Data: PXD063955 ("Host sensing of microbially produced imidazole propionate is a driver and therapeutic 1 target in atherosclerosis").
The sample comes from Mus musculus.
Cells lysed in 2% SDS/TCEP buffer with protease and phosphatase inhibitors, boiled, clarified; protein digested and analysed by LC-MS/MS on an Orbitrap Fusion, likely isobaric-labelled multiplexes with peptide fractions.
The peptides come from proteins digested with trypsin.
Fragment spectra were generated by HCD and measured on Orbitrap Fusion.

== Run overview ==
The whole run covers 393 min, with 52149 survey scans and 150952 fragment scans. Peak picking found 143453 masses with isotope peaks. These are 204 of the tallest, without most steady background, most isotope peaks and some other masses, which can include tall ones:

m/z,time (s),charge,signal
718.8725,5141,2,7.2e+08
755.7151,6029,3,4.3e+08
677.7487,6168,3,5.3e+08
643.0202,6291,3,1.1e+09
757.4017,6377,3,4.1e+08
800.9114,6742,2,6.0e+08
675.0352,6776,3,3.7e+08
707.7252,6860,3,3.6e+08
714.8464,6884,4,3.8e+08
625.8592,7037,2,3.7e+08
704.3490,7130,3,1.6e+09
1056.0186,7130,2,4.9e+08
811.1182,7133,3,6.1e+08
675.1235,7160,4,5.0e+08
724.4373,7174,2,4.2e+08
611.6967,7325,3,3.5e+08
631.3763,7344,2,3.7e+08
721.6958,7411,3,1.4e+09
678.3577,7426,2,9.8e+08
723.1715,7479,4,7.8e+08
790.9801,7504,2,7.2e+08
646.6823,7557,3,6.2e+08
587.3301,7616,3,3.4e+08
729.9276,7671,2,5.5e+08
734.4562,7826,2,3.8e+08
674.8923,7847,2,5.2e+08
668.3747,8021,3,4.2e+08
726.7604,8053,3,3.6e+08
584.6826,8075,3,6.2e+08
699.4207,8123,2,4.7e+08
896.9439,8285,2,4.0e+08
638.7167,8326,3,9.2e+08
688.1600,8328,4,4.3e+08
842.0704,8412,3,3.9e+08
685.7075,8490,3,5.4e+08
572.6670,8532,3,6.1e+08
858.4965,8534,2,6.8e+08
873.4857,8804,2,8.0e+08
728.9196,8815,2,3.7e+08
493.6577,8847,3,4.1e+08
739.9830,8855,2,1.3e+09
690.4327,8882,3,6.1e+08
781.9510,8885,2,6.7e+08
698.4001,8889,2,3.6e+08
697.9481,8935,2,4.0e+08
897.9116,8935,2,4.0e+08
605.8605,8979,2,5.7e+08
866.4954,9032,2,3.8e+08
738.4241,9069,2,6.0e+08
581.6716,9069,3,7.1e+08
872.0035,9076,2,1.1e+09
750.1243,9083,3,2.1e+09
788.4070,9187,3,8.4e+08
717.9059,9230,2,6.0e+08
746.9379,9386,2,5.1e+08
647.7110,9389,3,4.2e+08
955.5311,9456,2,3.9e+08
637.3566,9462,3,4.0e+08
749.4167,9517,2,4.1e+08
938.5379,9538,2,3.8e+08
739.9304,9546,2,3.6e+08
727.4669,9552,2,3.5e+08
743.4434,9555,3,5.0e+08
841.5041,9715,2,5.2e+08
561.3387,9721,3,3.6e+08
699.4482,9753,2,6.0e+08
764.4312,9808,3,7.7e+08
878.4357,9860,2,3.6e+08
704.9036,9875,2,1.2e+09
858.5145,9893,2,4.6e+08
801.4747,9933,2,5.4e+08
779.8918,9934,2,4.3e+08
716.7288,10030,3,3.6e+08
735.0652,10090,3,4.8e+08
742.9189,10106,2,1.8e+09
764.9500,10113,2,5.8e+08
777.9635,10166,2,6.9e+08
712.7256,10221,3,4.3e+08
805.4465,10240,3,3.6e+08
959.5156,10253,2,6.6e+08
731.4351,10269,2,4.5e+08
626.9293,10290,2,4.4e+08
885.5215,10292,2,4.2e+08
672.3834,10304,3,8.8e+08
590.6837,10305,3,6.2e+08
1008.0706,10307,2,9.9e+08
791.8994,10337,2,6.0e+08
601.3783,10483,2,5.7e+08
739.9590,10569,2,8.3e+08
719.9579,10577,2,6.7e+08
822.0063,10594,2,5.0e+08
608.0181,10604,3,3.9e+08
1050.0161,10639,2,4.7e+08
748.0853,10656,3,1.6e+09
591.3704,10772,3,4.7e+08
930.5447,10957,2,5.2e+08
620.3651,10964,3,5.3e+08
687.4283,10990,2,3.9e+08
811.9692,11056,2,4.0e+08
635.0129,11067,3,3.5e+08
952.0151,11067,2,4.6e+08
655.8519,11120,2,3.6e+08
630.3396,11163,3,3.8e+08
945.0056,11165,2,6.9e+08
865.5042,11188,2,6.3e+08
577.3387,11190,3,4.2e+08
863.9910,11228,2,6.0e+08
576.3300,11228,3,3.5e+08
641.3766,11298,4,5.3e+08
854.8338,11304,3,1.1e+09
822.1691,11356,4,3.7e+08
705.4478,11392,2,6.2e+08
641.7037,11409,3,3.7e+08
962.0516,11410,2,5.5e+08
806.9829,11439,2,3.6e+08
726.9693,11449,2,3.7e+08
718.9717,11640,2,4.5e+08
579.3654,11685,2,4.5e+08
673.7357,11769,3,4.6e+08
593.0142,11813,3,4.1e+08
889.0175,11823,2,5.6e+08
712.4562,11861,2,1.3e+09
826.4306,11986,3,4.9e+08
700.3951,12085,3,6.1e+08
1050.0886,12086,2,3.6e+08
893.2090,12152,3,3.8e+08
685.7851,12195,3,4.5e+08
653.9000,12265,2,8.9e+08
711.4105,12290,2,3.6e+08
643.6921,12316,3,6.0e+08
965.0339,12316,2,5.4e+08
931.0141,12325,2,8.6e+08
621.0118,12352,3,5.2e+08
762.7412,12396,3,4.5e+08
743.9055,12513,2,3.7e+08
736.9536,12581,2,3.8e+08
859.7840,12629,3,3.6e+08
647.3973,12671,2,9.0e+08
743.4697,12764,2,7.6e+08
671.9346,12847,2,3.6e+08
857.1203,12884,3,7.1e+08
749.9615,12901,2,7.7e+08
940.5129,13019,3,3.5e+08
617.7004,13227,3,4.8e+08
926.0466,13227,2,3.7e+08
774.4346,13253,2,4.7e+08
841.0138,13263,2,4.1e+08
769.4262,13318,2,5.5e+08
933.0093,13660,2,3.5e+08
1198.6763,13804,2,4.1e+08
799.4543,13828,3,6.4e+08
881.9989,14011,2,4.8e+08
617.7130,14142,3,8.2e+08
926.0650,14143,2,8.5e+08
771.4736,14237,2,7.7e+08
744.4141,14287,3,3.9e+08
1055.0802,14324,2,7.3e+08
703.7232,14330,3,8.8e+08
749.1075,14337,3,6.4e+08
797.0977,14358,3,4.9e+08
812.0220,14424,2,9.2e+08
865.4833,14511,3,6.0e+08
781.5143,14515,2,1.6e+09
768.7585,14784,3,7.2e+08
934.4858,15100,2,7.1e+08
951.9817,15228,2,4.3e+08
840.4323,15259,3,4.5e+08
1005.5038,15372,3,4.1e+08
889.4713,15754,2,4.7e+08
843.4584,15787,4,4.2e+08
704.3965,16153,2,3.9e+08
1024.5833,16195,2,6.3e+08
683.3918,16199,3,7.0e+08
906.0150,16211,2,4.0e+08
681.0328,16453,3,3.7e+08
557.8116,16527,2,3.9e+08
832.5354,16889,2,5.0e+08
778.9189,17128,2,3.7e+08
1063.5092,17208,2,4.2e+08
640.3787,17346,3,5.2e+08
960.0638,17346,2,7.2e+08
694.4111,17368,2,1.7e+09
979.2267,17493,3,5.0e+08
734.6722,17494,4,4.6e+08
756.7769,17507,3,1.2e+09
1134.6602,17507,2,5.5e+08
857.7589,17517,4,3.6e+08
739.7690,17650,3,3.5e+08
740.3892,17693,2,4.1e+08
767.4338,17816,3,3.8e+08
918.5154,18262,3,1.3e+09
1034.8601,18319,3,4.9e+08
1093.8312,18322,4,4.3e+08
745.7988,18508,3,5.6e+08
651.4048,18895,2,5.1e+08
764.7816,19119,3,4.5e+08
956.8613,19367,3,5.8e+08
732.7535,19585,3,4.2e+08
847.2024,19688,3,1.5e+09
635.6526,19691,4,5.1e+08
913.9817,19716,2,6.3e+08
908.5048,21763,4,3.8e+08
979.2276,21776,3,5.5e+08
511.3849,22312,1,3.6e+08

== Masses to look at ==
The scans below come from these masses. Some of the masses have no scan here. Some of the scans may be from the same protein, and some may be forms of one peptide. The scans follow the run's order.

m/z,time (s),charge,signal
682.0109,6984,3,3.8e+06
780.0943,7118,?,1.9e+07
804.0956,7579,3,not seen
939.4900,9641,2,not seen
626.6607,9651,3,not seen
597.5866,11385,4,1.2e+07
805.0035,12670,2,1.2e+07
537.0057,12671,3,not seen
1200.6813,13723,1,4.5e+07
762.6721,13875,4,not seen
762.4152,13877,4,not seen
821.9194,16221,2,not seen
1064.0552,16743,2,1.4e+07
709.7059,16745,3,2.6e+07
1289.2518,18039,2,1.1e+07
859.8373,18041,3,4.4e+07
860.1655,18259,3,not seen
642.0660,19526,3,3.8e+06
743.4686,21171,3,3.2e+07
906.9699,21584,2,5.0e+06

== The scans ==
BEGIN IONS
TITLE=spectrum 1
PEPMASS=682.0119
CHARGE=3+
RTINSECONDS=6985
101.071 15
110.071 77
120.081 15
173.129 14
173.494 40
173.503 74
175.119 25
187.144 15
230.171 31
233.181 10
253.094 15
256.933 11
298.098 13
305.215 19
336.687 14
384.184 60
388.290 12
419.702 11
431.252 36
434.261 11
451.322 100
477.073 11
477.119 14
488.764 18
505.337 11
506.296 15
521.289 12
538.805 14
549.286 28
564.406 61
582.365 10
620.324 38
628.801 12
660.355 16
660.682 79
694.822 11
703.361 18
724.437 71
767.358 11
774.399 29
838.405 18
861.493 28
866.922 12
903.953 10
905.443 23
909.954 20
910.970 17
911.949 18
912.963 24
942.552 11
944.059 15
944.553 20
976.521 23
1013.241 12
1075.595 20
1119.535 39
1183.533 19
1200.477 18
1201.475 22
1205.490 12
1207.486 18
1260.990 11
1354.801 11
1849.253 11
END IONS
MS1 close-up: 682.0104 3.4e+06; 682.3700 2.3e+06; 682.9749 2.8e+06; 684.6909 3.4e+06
Assigned peaks: 110.071 = immonium H | 305.215 = intact tag | 431.252 = y4++ | 434.261 = b1 | 451.322 = y1 | 488.764 = y5++ | 521.289 = a2 | 549.286 = b2 | 564.406 = y2 | 620.324 = b3 | 660.682 = precursor-CH4SO+++ | 703.361 = b4-CH4SO | 724.437 = y3 | 767.358 = b4 | 774.399 = b5-CH4SO | 838.405 = b5 | 861.493 = y4 | 905.443 = b6-CH4SO | 976.521 = y5 | 1075.595 = y6 | 1119.535 = b8-CH4SO | 1183.533 = b8
Peptide: (+304.21)-EDAM(+15.99)AMVDHC(+57.02)LK(+304.21) [firm]
Source protein: Matrin-3 (Matr3, Q8K310)

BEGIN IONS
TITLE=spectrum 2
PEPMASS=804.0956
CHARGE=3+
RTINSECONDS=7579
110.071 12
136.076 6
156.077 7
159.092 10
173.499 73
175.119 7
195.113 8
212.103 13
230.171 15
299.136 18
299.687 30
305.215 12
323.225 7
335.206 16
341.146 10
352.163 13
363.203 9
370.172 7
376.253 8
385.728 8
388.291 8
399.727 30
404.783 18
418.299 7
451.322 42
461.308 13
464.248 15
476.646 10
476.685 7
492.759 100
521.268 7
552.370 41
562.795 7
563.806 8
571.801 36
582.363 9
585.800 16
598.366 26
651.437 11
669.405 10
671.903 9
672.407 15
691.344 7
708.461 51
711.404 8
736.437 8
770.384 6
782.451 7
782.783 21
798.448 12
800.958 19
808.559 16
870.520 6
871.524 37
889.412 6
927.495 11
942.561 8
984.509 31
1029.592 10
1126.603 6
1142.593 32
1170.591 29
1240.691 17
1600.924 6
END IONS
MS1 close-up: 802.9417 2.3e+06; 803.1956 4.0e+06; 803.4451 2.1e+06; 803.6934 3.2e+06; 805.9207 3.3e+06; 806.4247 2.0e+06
Assigned peaks: 110.071 = immonium H | 136.076 = immonium Y | 159.092 = immonium W | 212.103 = internal PN | 299.136 = internal PNS | 299.687 = b3++ | 305.215 = intact tag | 335.206 = b4++ | 370.172 = internal PNSA | 399.727 = b5++ | 451.322 = y1 | 461.308 = b2 | 464.248 = b6++ | 492.759 = b7++ | 552.370 = y2 | 563.806 = y8-NH3++ | 585.800 = b8++ | 598.366 = b3 | 651.437 = y3 | 669.405 = b4 | 691.344 = b10++ | 708.461 = y4 | 770.384 = b12++ | 798.448 = b5 | 871.524 = y5 | 927.495 = b6 | 942.561 = y6 | 984.509 = b7 | 1029.592 = y7 | 1126.603 = y8-NH3 | 1142.593 = a8 | 1170.591 = b8 | 1240.691 = y9
Peptide: (+304.21)-GVHAEEGWPNSAYGVTK(+304.21) [firm]
Source protein: Carbonyl reductase [NADPH] 1 (Cbr1, P48758)

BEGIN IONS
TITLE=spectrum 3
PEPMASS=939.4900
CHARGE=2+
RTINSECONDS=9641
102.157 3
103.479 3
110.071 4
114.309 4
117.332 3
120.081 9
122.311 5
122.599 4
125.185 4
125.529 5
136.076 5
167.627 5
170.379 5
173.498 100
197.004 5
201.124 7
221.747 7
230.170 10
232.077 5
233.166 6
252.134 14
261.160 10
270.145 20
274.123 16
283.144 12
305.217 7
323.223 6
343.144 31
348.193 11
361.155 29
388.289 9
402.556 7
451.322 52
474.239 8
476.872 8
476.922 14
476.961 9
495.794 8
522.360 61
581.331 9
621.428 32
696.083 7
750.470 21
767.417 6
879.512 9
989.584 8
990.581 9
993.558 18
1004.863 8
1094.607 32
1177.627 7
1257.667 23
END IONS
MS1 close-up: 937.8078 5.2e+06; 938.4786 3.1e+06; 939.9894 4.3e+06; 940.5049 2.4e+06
Assigned peaks: 120.081 = immonium F | 136.076 = immonium Y | 201.124 = internal SL | 233.166 = internal LF-CO | 261.160 = internal LF | 274.123 = b2 | 305.217 = intact tag | 343.144 = b3-H2O | 348.193 = internal SLF | 361.155 = b3 | 451.322 = y1 | 474.239 = b4 | 522.360 = y2 | 621.428 = y3 | 750.470 = y4 | 879.512 = y5 | 993.558 = y6 | 1094.607 = y7 | 1257.667 = y8
Peptide: LC(+57.02)SLFYTNEEVAK(+304.21) [firm]
Source protein: Matrin-3 (Matr3, Q8K310)

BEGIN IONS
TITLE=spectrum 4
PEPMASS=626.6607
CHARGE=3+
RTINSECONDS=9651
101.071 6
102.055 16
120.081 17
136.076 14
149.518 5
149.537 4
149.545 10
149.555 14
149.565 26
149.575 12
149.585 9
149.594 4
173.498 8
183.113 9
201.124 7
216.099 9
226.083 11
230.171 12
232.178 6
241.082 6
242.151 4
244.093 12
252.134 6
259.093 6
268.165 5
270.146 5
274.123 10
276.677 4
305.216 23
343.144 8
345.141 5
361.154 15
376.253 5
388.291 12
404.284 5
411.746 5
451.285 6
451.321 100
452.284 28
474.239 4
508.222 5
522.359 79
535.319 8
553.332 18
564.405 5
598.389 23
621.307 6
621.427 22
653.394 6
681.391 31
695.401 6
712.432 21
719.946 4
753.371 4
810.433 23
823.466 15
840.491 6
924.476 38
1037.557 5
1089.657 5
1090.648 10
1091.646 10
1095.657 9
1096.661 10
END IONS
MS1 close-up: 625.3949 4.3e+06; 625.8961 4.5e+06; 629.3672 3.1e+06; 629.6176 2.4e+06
The same neutral mass as scan 3, at another charge and at about the same time. The peaks in common include scan 3's b2, b3, b4, y1, y2 and y3.
Assigned peaks: 102.055 = immonium E | 120.081 = immonium F | 136.076 = immonium Y | 274.123 = b2 | 305.216 = intact tag | 343.144 = b3-H2O | 345.141 = internal TNE | 361.154 = b3 | 451.321 = y1 | 474.239 = b4 | 508.222 = internal C(+57.02)SLF | 522.359 = y2 | 621.307 = b5 | 621.427 = y3
Peptide: LC(+57.02)SLFYTNEEVAK(+304.21) [firm]
Source protein: Matrin-3 (Matr3, Q8K310)

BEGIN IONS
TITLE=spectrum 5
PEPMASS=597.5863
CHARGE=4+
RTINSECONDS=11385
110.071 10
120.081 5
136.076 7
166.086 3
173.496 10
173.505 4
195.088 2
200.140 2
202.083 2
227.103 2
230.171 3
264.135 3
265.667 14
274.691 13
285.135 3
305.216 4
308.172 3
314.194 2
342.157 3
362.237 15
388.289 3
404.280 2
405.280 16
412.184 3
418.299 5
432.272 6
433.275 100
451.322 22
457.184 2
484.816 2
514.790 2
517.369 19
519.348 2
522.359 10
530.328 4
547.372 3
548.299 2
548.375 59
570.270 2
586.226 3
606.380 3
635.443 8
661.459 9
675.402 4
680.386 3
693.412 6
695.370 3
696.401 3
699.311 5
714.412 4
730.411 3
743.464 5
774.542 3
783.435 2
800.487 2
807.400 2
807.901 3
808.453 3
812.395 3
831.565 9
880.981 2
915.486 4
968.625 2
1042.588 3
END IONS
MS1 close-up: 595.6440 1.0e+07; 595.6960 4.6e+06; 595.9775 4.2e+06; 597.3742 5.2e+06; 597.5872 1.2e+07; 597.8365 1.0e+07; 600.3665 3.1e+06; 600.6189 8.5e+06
Assigned peaks: 110.071 = immonium H | 120.081 = immonium F | 195.088 = internal HG | 202.083 = internal SN | 274.691 = y2++ | 285.135 = internal FH | 305.216 = intact tag | 308.172 = internal HGL | 342.157 = internal FHG | 362.237 = b1 | 405.280 = a2 | 433.275 = b2 | 451.322 = y1 | 457.184 = internal DFHG | 484.816 = y6++ | 530.328 = b3 | 548.375 = y2 | 661.459 = y3 | 680.386 = y9++ | 696.401 = b5-H2O | 714.412 = b5 | 774.542 = y4 | 783.435 = b6-H2O | 807.400 = b13++ | 807.901 = b13++ iso1 | 831.565 = y5 | 880.981 = y13++ | 915.486 = b7 | 968.625 = y6
Peptide: (+304.21)-GAPPSSNIEDFHGLLPK(+304.21) [firm]
Source protein: Matrin-3 (Matr3, Q8K310)

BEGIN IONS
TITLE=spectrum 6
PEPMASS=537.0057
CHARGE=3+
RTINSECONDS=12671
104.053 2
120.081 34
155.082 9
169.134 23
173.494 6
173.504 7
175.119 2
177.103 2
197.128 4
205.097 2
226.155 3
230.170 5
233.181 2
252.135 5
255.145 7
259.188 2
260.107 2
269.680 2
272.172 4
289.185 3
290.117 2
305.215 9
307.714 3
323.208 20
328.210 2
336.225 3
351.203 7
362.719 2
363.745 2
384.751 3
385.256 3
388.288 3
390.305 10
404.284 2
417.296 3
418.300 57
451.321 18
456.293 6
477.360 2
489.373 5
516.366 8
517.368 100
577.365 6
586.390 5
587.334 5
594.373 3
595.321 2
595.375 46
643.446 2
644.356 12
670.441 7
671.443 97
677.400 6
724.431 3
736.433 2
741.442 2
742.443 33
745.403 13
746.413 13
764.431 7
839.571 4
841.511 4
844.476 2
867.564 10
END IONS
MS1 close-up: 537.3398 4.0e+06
Assigned peaks: 120.081 = immonium F | 155.082 = internal PG | 169.134 = internal VP-CO | 177.103 = internal FG-CO | 197.128 = internal VP | 205.097 = internal FG | 252.135 = internal PGP | 269.680 = y2++ | 289.185 = y3-H2O++ | 305.215 = intact tag | 351.203 = internal VPGP | 362.719 = y4-H2O++ | 390.305 = a1 | 418.300 = b1 | 451.321 = y1 | 489.373 = a2 | 517.368 = b2 | 577.365 = y3-H2O | 595.375 = y3 | 643.446 = a4 | 671.443 = b4 | 724.431 = y4-H2O | 742.443 = y4 | 839.571 = a6 | 841.511 = y5 | 867.564 = b6
Peptide: (+304.21)-LVPGPVFGSK(+304.21) [firm]
Source protein: Vesicular integral-membrane protein VIP36 (Lman2, Q9DBH5)

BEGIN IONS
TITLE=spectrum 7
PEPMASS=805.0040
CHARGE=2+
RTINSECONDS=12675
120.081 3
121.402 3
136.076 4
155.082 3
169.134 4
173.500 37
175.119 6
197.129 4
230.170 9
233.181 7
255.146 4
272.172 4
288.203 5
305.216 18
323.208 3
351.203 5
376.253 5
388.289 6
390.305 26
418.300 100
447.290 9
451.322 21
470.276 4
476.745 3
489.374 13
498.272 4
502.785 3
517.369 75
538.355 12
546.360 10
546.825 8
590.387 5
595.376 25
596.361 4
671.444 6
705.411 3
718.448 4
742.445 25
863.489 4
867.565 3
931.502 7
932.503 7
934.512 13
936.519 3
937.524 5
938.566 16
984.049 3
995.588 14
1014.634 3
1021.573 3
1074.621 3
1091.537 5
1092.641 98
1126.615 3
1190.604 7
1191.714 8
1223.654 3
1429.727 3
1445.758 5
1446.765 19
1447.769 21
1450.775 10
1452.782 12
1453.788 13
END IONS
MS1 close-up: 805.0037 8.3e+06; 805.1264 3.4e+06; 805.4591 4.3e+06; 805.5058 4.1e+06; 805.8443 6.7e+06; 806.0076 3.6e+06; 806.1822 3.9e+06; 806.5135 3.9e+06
Same neutral mass as scan 6, in a different charge state and at about the same time. The peaks in common include scan 6's b1, b2, b4, b6, y1, y3 and y4.
Assigned peaks: 120.081 = immonium F | 155.082 = internal PG | 169.134 = internal VP-CO | 197.129 = internal VP | 305.216 = intact tag | 351.203 = internal VPGP | 390.305 = a1 | 418.300 = b1 | 451.322 = y1 | 489.374 = a2 | 498.272 = internal PGPVF | 517.369 = b2 | 538.355 = y2 | 546.825 = y8++ | 595.376 = y3 | 596.361 = y9++ | 671.444 = b4 | 742.445 = y4 | 867.565 = b6 | 938.566 = y6 | 995.588 = y7 | 1014.634 = b7 | 1074.621 = y8-H2O | 1092.641 = y8 | 1191.714 = y9
Peptide: (+304.21)-LVPGPVFGSK(+304.21) [firm]
Source protein: Vesicular integral-membrane protein VIP36 (Lman2, Q9DBH5)

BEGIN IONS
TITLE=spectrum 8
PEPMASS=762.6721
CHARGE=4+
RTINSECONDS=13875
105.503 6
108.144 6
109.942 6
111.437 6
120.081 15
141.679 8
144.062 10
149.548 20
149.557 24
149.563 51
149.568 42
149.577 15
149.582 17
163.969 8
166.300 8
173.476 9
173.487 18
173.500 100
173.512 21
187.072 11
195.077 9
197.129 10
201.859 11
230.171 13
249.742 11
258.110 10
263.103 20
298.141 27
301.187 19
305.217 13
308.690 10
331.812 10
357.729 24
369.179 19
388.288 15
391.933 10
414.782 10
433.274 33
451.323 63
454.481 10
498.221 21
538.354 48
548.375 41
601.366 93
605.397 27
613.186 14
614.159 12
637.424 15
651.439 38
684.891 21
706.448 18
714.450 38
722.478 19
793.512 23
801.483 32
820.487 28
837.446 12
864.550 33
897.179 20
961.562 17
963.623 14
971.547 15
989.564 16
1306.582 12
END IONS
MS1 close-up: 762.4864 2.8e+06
Assigned peaks: 258.110 = internal AGE | 298.141 = internal PAE | 305.217 = intact tag | 369.179 = internal PAEA | 433.274 = b2 | 451.323 = y1 | 498.221 = internal PAEAE | 548.375 = y2 | 601.366 = b4 | 605.397 = y3 | 706.448 = y4 | 714.450 = b5 | 801.483 = b6 | 820.487 = y5 | 961.562 = a8 | 971.547 = b8-H2O | 989.564 = b8
Peptide: (+304.21)-GAPAISSTPAEAELAGEGISINTGPK(+304.21) isolated at M+1 [good]
Source protein: Phosducin-like protein (Pdcl, Q9DBX2)

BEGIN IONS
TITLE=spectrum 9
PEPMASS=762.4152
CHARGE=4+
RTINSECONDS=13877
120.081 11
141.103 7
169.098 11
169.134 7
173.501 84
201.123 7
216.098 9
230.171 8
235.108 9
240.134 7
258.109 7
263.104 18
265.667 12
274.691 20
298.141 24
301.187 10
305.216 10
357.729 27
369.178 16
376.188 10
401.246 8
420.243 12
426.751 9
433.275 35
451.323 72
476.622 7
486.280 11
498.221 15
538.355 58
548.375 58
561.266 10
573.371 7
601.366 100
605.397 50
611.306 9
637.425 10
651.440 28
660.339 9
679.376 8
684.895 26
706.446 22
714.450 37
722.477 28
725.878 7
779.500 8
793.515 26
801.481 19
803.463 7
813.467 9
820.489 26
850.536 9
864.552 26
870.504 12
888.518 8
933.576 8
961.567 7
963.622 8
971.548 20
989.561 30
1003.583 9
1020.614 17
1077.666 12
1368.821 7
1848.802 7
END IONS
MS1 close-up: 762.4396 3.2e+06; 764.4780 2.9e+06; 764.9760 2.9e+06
Assigned peaks: 141.103 = internal AP-CO | 169.098 = internal AP | 201.123 = internal IS | 216.098 = internal NT | 240.134 = internal APA | 258.109 = internal AGE | 274.691 = y2++ | 298.141 = internal PAE | 305.216 = intact tag | 369.178 = internal PAEA | 433.275 = b2 | 451.323 = y1 | 498.221 = internal PAEAE | 548.375 = y2 | 573.371 = a4 | 601.366 = b4 | 605.397 = y3 | 611.306 = internal PAEAEL | 706.446 = y4 | 714.450 = b5 | 801.481 = b6 | 803.463 = y5-NH3 | 820.489 = y5 | 870.504 = b7-H2O | 888.518 = b7 | 933.576 = y6 | 961.567 = a8 | 971.548 = b8-H2O | 989.561 = b8 | 1003.583 = y7-NH3 | 1020.614 = y7
Peptide: (+304.21)-GAPAISSTPAEAELAGEGISINTGPK(+304.21) [good]
Source protein: Phosducin-like protein (Pdcl, Q9DBX2)

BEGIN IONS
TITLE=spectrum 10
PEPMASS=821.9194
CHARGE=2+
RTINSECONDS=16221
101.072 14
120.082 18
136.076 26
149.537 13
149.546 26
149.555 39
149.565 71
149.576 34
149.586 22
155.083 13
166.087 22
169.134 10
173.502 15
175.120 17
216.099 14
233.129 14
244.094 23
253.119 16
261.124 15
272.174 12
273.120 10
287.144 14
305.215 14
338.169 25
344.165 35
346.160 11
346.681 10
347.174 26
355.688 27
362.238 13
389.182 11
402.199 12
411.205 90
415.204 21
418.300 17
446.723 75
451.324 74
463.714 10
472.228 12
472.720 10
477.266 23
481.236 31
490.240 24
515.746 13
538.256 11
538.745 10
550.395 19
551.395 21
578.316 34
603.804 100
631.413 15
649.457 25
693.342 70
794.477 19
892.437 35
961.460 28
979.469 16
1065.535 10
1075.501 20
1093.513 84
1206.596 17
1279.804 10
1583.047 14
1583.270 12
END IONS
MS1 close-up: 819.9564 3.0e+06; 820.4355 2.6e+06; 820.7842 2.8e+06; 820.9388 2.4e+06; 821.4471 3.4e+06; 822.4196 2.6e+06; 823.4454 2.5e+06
Assigned peaks: 101.072 = immonium Q | 120.082 = immonium F | 166.087 = y1 | 253.119 = y2 | 273.120 = internal ASN | 305.215 = intact tag | 362.238 = b1 | 477.266 = b2 | 578.316 = b3 | 693.342 = b4 | 892.437 = b6 | 961.460 = b7-H2O | 979.469 = b7 | 1065.535 = y10 | 1075.501 = b8-H2O | 1093.513 = b8 | 1206.596 = b9
Peptide: (+304.21)-GDTDQASNILASF [firm]
Source protein: Matrin-3 (Matr3, Q8K310)

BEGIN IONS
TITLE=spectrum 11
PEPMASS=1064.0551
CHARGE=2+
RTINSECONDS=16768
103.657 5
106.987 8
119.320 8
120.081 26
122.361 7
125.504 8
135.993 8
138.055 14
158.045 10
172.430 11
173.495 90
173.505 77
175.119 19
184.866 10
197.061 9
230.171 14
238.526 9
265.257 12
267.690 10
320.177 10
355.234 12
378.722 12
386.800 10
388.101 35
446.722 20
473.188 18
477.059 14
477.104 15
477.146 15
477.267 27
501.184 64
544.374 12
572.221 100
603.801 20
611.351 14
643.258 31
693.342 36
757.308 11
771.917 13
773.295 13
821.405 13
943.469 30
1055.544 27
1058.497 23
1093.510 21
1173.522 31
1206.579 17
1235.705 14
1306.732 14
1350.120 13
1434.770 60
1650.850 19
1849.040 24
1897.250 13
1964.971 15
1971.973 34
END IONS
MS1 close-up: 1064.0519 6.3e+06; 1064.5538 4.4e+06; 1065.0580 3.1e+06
Against scan 10, the neutral mass is about 484.27 Da heavier. Recurring here: scan 10's b2, b4, b8 and b9.
Assigned peaks: 120.081 = immonium F | 175.119 = y1 | 477.267 = b2 | 693.342 = b4 | 821.405 = b5 | 1055.544 = precursor-NH3++ | 1093.510 = b8 | 1206.579 = b9 | 1306.732 = y13 | 1434.770 = y14 | 1650.850 = y16
Peptide: (+304.21)-GDTDQASNILASFGLSAR [good]
Source protein: Matrin-3 (Matr3, Q8K310)

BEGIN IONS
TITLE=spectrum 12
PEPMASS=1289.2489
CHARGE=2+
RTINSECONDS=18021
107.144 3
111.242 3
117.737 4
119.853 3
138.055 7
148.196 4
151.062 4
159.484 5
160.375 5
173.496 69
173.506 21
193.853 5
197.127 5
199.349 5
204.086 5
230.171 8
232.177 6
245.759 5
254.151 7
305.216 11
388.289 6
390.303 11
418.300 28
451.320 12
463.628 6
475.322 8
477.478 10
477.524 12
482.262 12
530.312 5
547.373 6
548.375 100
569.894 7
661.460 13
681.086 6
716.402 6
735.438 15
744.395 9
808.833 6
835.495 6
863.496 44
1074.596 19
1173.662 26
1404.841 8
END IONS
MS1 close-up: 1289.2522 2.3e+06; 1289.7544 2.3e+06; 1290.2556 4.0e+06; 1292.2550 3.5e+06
Assigned peaks: 197.127 = internal VP | 254.151 = internal PVG | 305.216 = intact tag | 390.303 = a1 | 418.300 = b1 | 451.320 = y1 | 475.322 = b2 | 482.262 = internal PVGID | 548.375 = y2 | 661.460 = y3 | 735.438 = b4 | 863.496 = b5 | 1074.596 = b7 | 1173.662 = b8 | 1404.841 = y10
Peptide: (+304.21)-IGPYQPNVPVGIDYVIPK(+304.21) [firm]
Source protein: Matrin-3 (Matr3, Q8K310)

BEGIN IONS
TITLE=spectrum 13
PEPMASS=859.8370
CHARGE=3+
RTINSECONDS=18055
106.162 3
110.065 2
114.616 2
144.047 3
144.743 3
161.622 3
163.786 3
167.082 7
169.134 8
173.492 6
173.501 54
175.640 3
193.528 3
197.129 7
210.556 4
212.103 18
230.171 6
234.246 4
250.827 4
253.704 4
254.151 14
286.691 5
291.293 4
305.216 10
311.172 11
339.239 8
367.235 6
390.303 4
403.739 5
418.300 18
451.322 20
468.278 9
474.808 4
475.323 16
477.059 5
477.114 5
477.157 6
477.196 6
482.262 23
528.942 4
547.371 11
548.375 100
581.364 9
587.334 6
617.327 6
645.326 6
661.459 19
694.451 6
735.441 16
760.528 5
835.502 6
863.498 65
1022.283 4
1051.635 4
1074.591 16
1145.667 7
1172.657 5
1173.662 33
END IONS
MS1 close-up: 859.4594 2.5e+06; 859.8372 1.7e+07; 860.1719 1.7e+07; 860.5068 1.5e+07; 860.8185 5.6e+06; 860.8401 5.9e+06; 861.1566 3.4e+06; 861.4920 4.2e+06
The same neutral mass as scan 12, at another charge. Shared peaks include that scan's b2, b4, b5, b7, b8, y1, y2 and y3.
Assigned peaks: 169.134 = internal VP-CO | 197.129 = internal VP | 212.103 = internal PN | 254.151 = internal PVG | 305.216 = intact tag | 311.172 = internal PNV | 367.235 = internal PVGI | 390.303 = a1 | 418.300 = b1 | 451.322 = y1 | 475.323 = b2 | 482.262 = internal PVGID | 548.375 = y2 | 645.326 = internal PVGIDY | 661.459 = y3 | 735.441 = b4 | 760.528 = y4 | 835.502 = a5 | 863.498 = b5 | 1074.591 = b7 | 1145.667 = a8 | 1173.662 = b8
Peptide: (+304.21)-IGPYQPNVPVGIDYVIPK(+304.21) [firm]
Source protein: Matrin-3 (Matr3, Q8K310)

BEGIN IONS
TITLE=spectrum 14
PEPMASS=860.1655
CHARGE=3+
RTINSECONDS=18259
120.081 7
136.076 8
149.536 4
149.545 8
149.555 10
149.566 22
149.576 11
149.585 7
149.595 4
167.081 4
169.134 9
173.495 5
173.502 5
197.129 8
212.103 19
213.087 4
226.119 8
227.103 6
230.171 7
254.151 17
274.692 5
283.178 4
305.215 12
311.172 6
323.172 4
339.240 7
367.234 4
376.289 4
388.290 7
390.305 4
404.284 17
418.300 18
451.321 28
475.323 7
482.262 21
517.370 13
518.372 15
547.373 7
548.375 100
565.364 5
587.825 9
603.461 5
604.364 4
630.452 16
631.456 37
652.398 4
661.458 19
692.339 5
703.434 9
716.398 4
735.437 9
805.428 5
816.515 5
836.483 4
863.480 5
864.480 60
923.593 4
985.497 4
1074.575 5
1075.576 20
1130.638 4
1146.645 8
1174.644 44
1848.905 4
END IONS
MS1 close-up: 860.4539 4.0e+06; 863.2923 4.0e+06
Compared with scan 13, the neutral mass is about 0.99 Da heavier. Recurring here: scan 13's b1, b2, b4, y1, y2 and y3. Shifted by that mass: that scan's b5 to 864.480, b7 to 1075.576, b8 to 1174.644.
Assigned peaks: 136.076 = immonium Y | 169.134 = internal VP-CO | 197.129 = internal VP | 212.103 = internal PN | 227.103 = internal Q(+0.98)P | 254.151 = internal PVG | 274.692 = y2++ | 305.215 = intact tag | 311.172 = internal PNV | 367.234 = internal PVGI | 390.305 = a1 | 418.300 = b1 | 451.321 = y1 | 475.323 = b2 | 482.262 = internal PVGID | 548.375 = y2 | 661.458 = y3 | 735.437 = b4 | 836.483 = a5 | 864.480 = b5 | 923.593 = y5 | 1075.576 = b7 | 1146.645 = a8 | 1174.644 = b8
Peptide: (+304.21)-IGPYQ(+0.98)PNVPVGIDYVIPK(+304.21) [firm]
Source protein: Matrin-3 (Matr3, Q8K310)

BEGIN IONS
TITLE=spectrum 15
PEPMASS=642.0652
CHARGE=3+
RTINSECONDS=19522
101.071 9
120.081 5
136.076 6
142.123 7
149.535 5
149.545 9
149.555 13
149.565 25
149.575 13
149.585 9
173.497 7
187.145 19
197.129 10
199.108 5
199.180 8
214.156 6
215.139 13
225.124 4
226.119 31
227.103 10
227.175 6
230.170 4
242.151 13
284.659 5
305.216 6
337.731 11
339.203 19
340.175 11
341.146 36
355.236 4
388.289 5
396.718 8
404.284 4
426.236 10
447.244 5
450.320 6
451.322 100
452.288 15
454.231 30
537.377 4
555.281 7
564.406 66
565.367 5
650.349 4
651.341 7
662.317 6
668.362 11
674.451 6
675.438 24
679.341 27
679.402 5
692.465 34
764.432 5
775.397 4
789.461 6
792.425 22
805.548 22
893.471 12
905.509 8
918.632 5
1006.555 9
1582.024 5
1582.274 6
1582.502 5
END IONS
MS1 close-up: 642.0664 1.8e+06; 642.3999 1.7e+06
Assigned peaks: 101.071 = immonium Q | 187.145 = a2 | 197.129 = b2-H2O | 199.108 = internal TP | 199.180 = internal IL-CO | 214.156 = internal QI-CO | 215.139 = b2 | 226.119 = internal PQ | 227.103 = internal PE | 227.175 = internal IL | 242.151 = internal QI | 305.216 = intact tag | 339.203 = internal LPQ | 341.146 = internal PEN | 355.236 = internal QIL | 451.322 = y1 | 452.288 = internal LPQI | 454.231 = internal PENL | 555.281 = b5 | 564.406 = y2 | 565.367 = internal PQILL | 650.349 = b6-H2O | 651.341 = b6-NH3 | 668.362 = b6 | 674.451 = y3-H2O | 675.438 = y3-NH3 | 679.341 = internal PENLPQ | 692.465 = y3 | 805.548 = y4 | 893.471 = b8 | 918.632 = y5 | 1006.555 = b9
Peptide: ITPENLPQILLQLK(+304.21) [firm]
Source protein: Matrin-3 (Matr3, Q8K310)

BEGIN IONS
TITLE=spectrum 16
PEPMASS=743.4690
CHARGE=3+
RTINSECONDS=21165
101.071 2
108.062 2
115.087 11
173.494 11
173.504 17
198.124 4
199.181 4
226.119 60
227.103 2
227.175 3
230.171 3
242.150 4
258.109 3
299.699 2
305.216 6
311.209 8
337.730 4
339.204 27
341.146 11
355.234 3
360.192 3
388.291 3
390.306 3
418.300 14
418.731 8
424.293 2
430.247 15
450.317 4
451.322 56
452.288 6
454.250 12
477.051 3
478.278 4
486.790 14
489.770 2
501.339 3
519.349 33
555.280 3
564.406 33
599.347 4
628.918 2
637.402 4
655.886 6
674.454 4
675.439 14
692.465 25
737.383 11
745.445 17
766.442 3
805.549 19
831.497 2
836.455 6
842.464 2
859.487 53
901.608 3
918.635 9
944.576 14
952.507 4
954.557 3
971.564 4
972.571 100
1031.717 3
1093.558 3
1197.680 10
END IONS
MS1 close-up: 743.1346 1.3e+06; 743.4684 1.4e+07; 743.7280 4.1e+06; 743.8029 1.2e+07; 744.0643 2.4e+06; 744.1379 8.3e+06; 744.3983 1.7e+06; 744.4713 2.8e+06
Against scan 15, the neutral mass is about 304.21 Da heavier. Shared peaks include that scan's y1, y2, y3, y4 and y5. Moved by the same mass: that scan's b2 to 519.349, b5 to 859.487, b6 to 972.571, b8 to 1197.680.
Assigned peaks: 101.071 = immonium Q | 198.124 = internal PQ-CO | 199.181 = internal IL-CO | 226.119 = internal PQ | 227.103 = internal PE | 227.175 = internal IL | 242.150 = internal QI | 305.216 = intact tag | 339.204 = internal LPQ | 341.146 = internal PEN | 355.234 = internal QIL | 390.306 = a1 | 418.300 = b1 | 451.322 = y1 | 452.288 = internal LPQI | 501.339 = b2-H2O | 519.349 = b2 | 564.406 = y2 | 628.918 = y8++ | 674.454 = y3-H2O | 675.439 = y3-NH3 | 692.465 = y3 | 745.445 = b4 | 805.549 = y4 | 831.497 = a5 | 842.464 = b5-NH3 | 859.487 = b5 | 901.608 = y5-NH3 | 918.635 = y5 | 944.576 = a6 | 954.557 = b6-H2O | 972.571 = b6 | 1031.717 = y6 | 1197.680 = b8
Peptide: (+304.21)-ITPENLPQILLQLK(+304.21) [firm]
Source protein: Matrin-3 (Matr3, Q8K310)
Looks chimeric with: (+304.21)-MATEVAADALGEEWK(+304.21) (3+), giving 637.402 = y2 | 737.383 = b4 | 766.442 = y3 | 836.455 = b5 | 952.507 = y5 | 1093.558 = b8

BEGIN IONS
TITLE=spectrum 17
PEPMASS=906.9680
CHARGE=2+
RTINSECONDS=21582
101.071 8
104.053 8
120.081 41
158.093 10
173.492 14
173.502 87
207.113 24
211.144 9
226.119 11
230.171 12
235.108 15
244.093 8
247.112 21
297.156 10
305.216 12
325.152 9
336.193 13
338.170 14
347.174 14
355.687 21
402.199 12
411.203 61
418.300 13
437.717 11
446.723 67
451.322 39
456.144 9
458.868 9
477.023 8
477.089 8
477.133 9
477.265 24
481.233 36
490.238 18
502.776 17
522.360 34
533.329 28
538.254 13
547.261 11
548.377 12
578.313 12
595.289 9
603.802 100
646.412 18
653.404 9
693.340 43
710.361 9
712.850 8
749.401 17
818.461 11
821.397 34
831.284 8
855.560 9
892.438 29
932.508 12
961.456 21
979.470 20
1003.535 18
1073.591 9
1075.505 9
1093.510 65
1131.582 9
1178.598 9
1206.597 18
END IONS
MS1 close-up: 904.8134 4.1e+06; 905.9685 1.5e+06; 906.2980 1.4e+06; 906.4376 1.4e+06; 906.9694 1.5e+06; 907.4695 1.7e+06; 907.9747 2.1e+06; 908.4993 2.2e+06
Compared with scan 10, the neutral mass is about 170.10 Da heavier. Shared peaks include that scan's b2, b3, b4, b6, b7, b8 and b9. Shifted by that mass: scan 10's y1 to 336.193 (y3 here).
Assigned peaks: 101.071 = immonium Q | 120.081 = immonium F | 305.216 = intact tag | 336.193 = y3 | 477.265 = b2 | 578.313 = b3 | 693.340 = b4 | 821.397 = b5 | 892.438 = b6 | 961.456 = b7-H2O | 979.470 = b7 | 1075.505 = b8-H2O | 1093.510 = b8 | 1178.598 = a9 | 1206.597 = b9
Peptide: (+304.21)-GDTDQASNILASFGL [firm]
Source protein: Matrin-3 (Matr3, Q8K310)

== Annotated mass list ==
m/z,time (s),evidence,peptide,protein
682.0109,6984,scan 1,(+304.21)-EDAM(+15.99)AMVDHC(+57.02)LK(+304.21),Matr3
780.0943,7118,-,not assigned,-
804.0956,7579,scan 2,(+304.21)-GVHAEEGWPNSAYGVTK(+304.21),Cbr1
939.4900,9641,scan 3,LC(+57.02)SLFYTNEEVAK(+304.21),Matr3
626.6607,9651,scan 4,LC(+57.02)SLFYTNEEVAK(+304.21),Matr3
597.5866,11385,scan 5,(+304.21)-GAPPSSNIEDFHGLLPK(+304.21),Matr3
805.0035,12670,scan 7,(+304.21)-LVPGPVFGSK(+304.21),Lman2
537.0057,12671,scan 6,(+304.21)-LVPGPVFGSK(+304.21),Lman2
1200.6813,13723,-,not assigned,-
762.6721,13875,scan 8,(+304.21)-GAPAISSTPAEAELAGEGISINTGPK(+304.21) isolated at M+1,Pdcl
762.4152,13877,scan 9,(+304.21)-GAPAISSTPAEAELAGEGISINTGPK(+304.21),Pdcl
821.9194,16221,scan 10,(+304.21)-GDTDQASNILASF,Matr3
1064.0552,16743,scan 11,(+304.21)-GDTDQASNILASFGLSAR,Matr3
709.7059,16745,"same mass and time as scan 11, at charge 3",(+304.21)-GDTDQASNILASFGLSAR,Matr3
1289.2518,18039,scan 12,(+304.21)-IGPYQPNVPVGIDYVIPK(+304.21),Matr3
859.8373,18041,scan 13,(+304.21)-IGPYQPNVPVGIDYVIPK(+304.21),Matr3
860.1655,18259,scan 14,(+304.21)-IGPYQ(+0.98)PNVPVGIDYVIPK(+304.21),Matr3
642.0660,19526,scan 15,ITPENLPQILLQLK(+304.21),Matr3
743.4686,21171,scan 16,(+304.21)-ITPENLPQILLQLK(+304.21),Matr3
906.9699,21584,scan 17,(+304.21)-GDTDQASNILASFGL,Matr3

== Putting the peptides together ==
- Scans 1, 3, 4, 5, 10, 11, 12, 13, 14, 15, 16 and 17: 8 peptides of Matrin-3 (Matr3, Q8K310). These scans cover residues 103-120, 133-146, 271-287, 543-554, 780-797 and 804-816 of its 846 residues.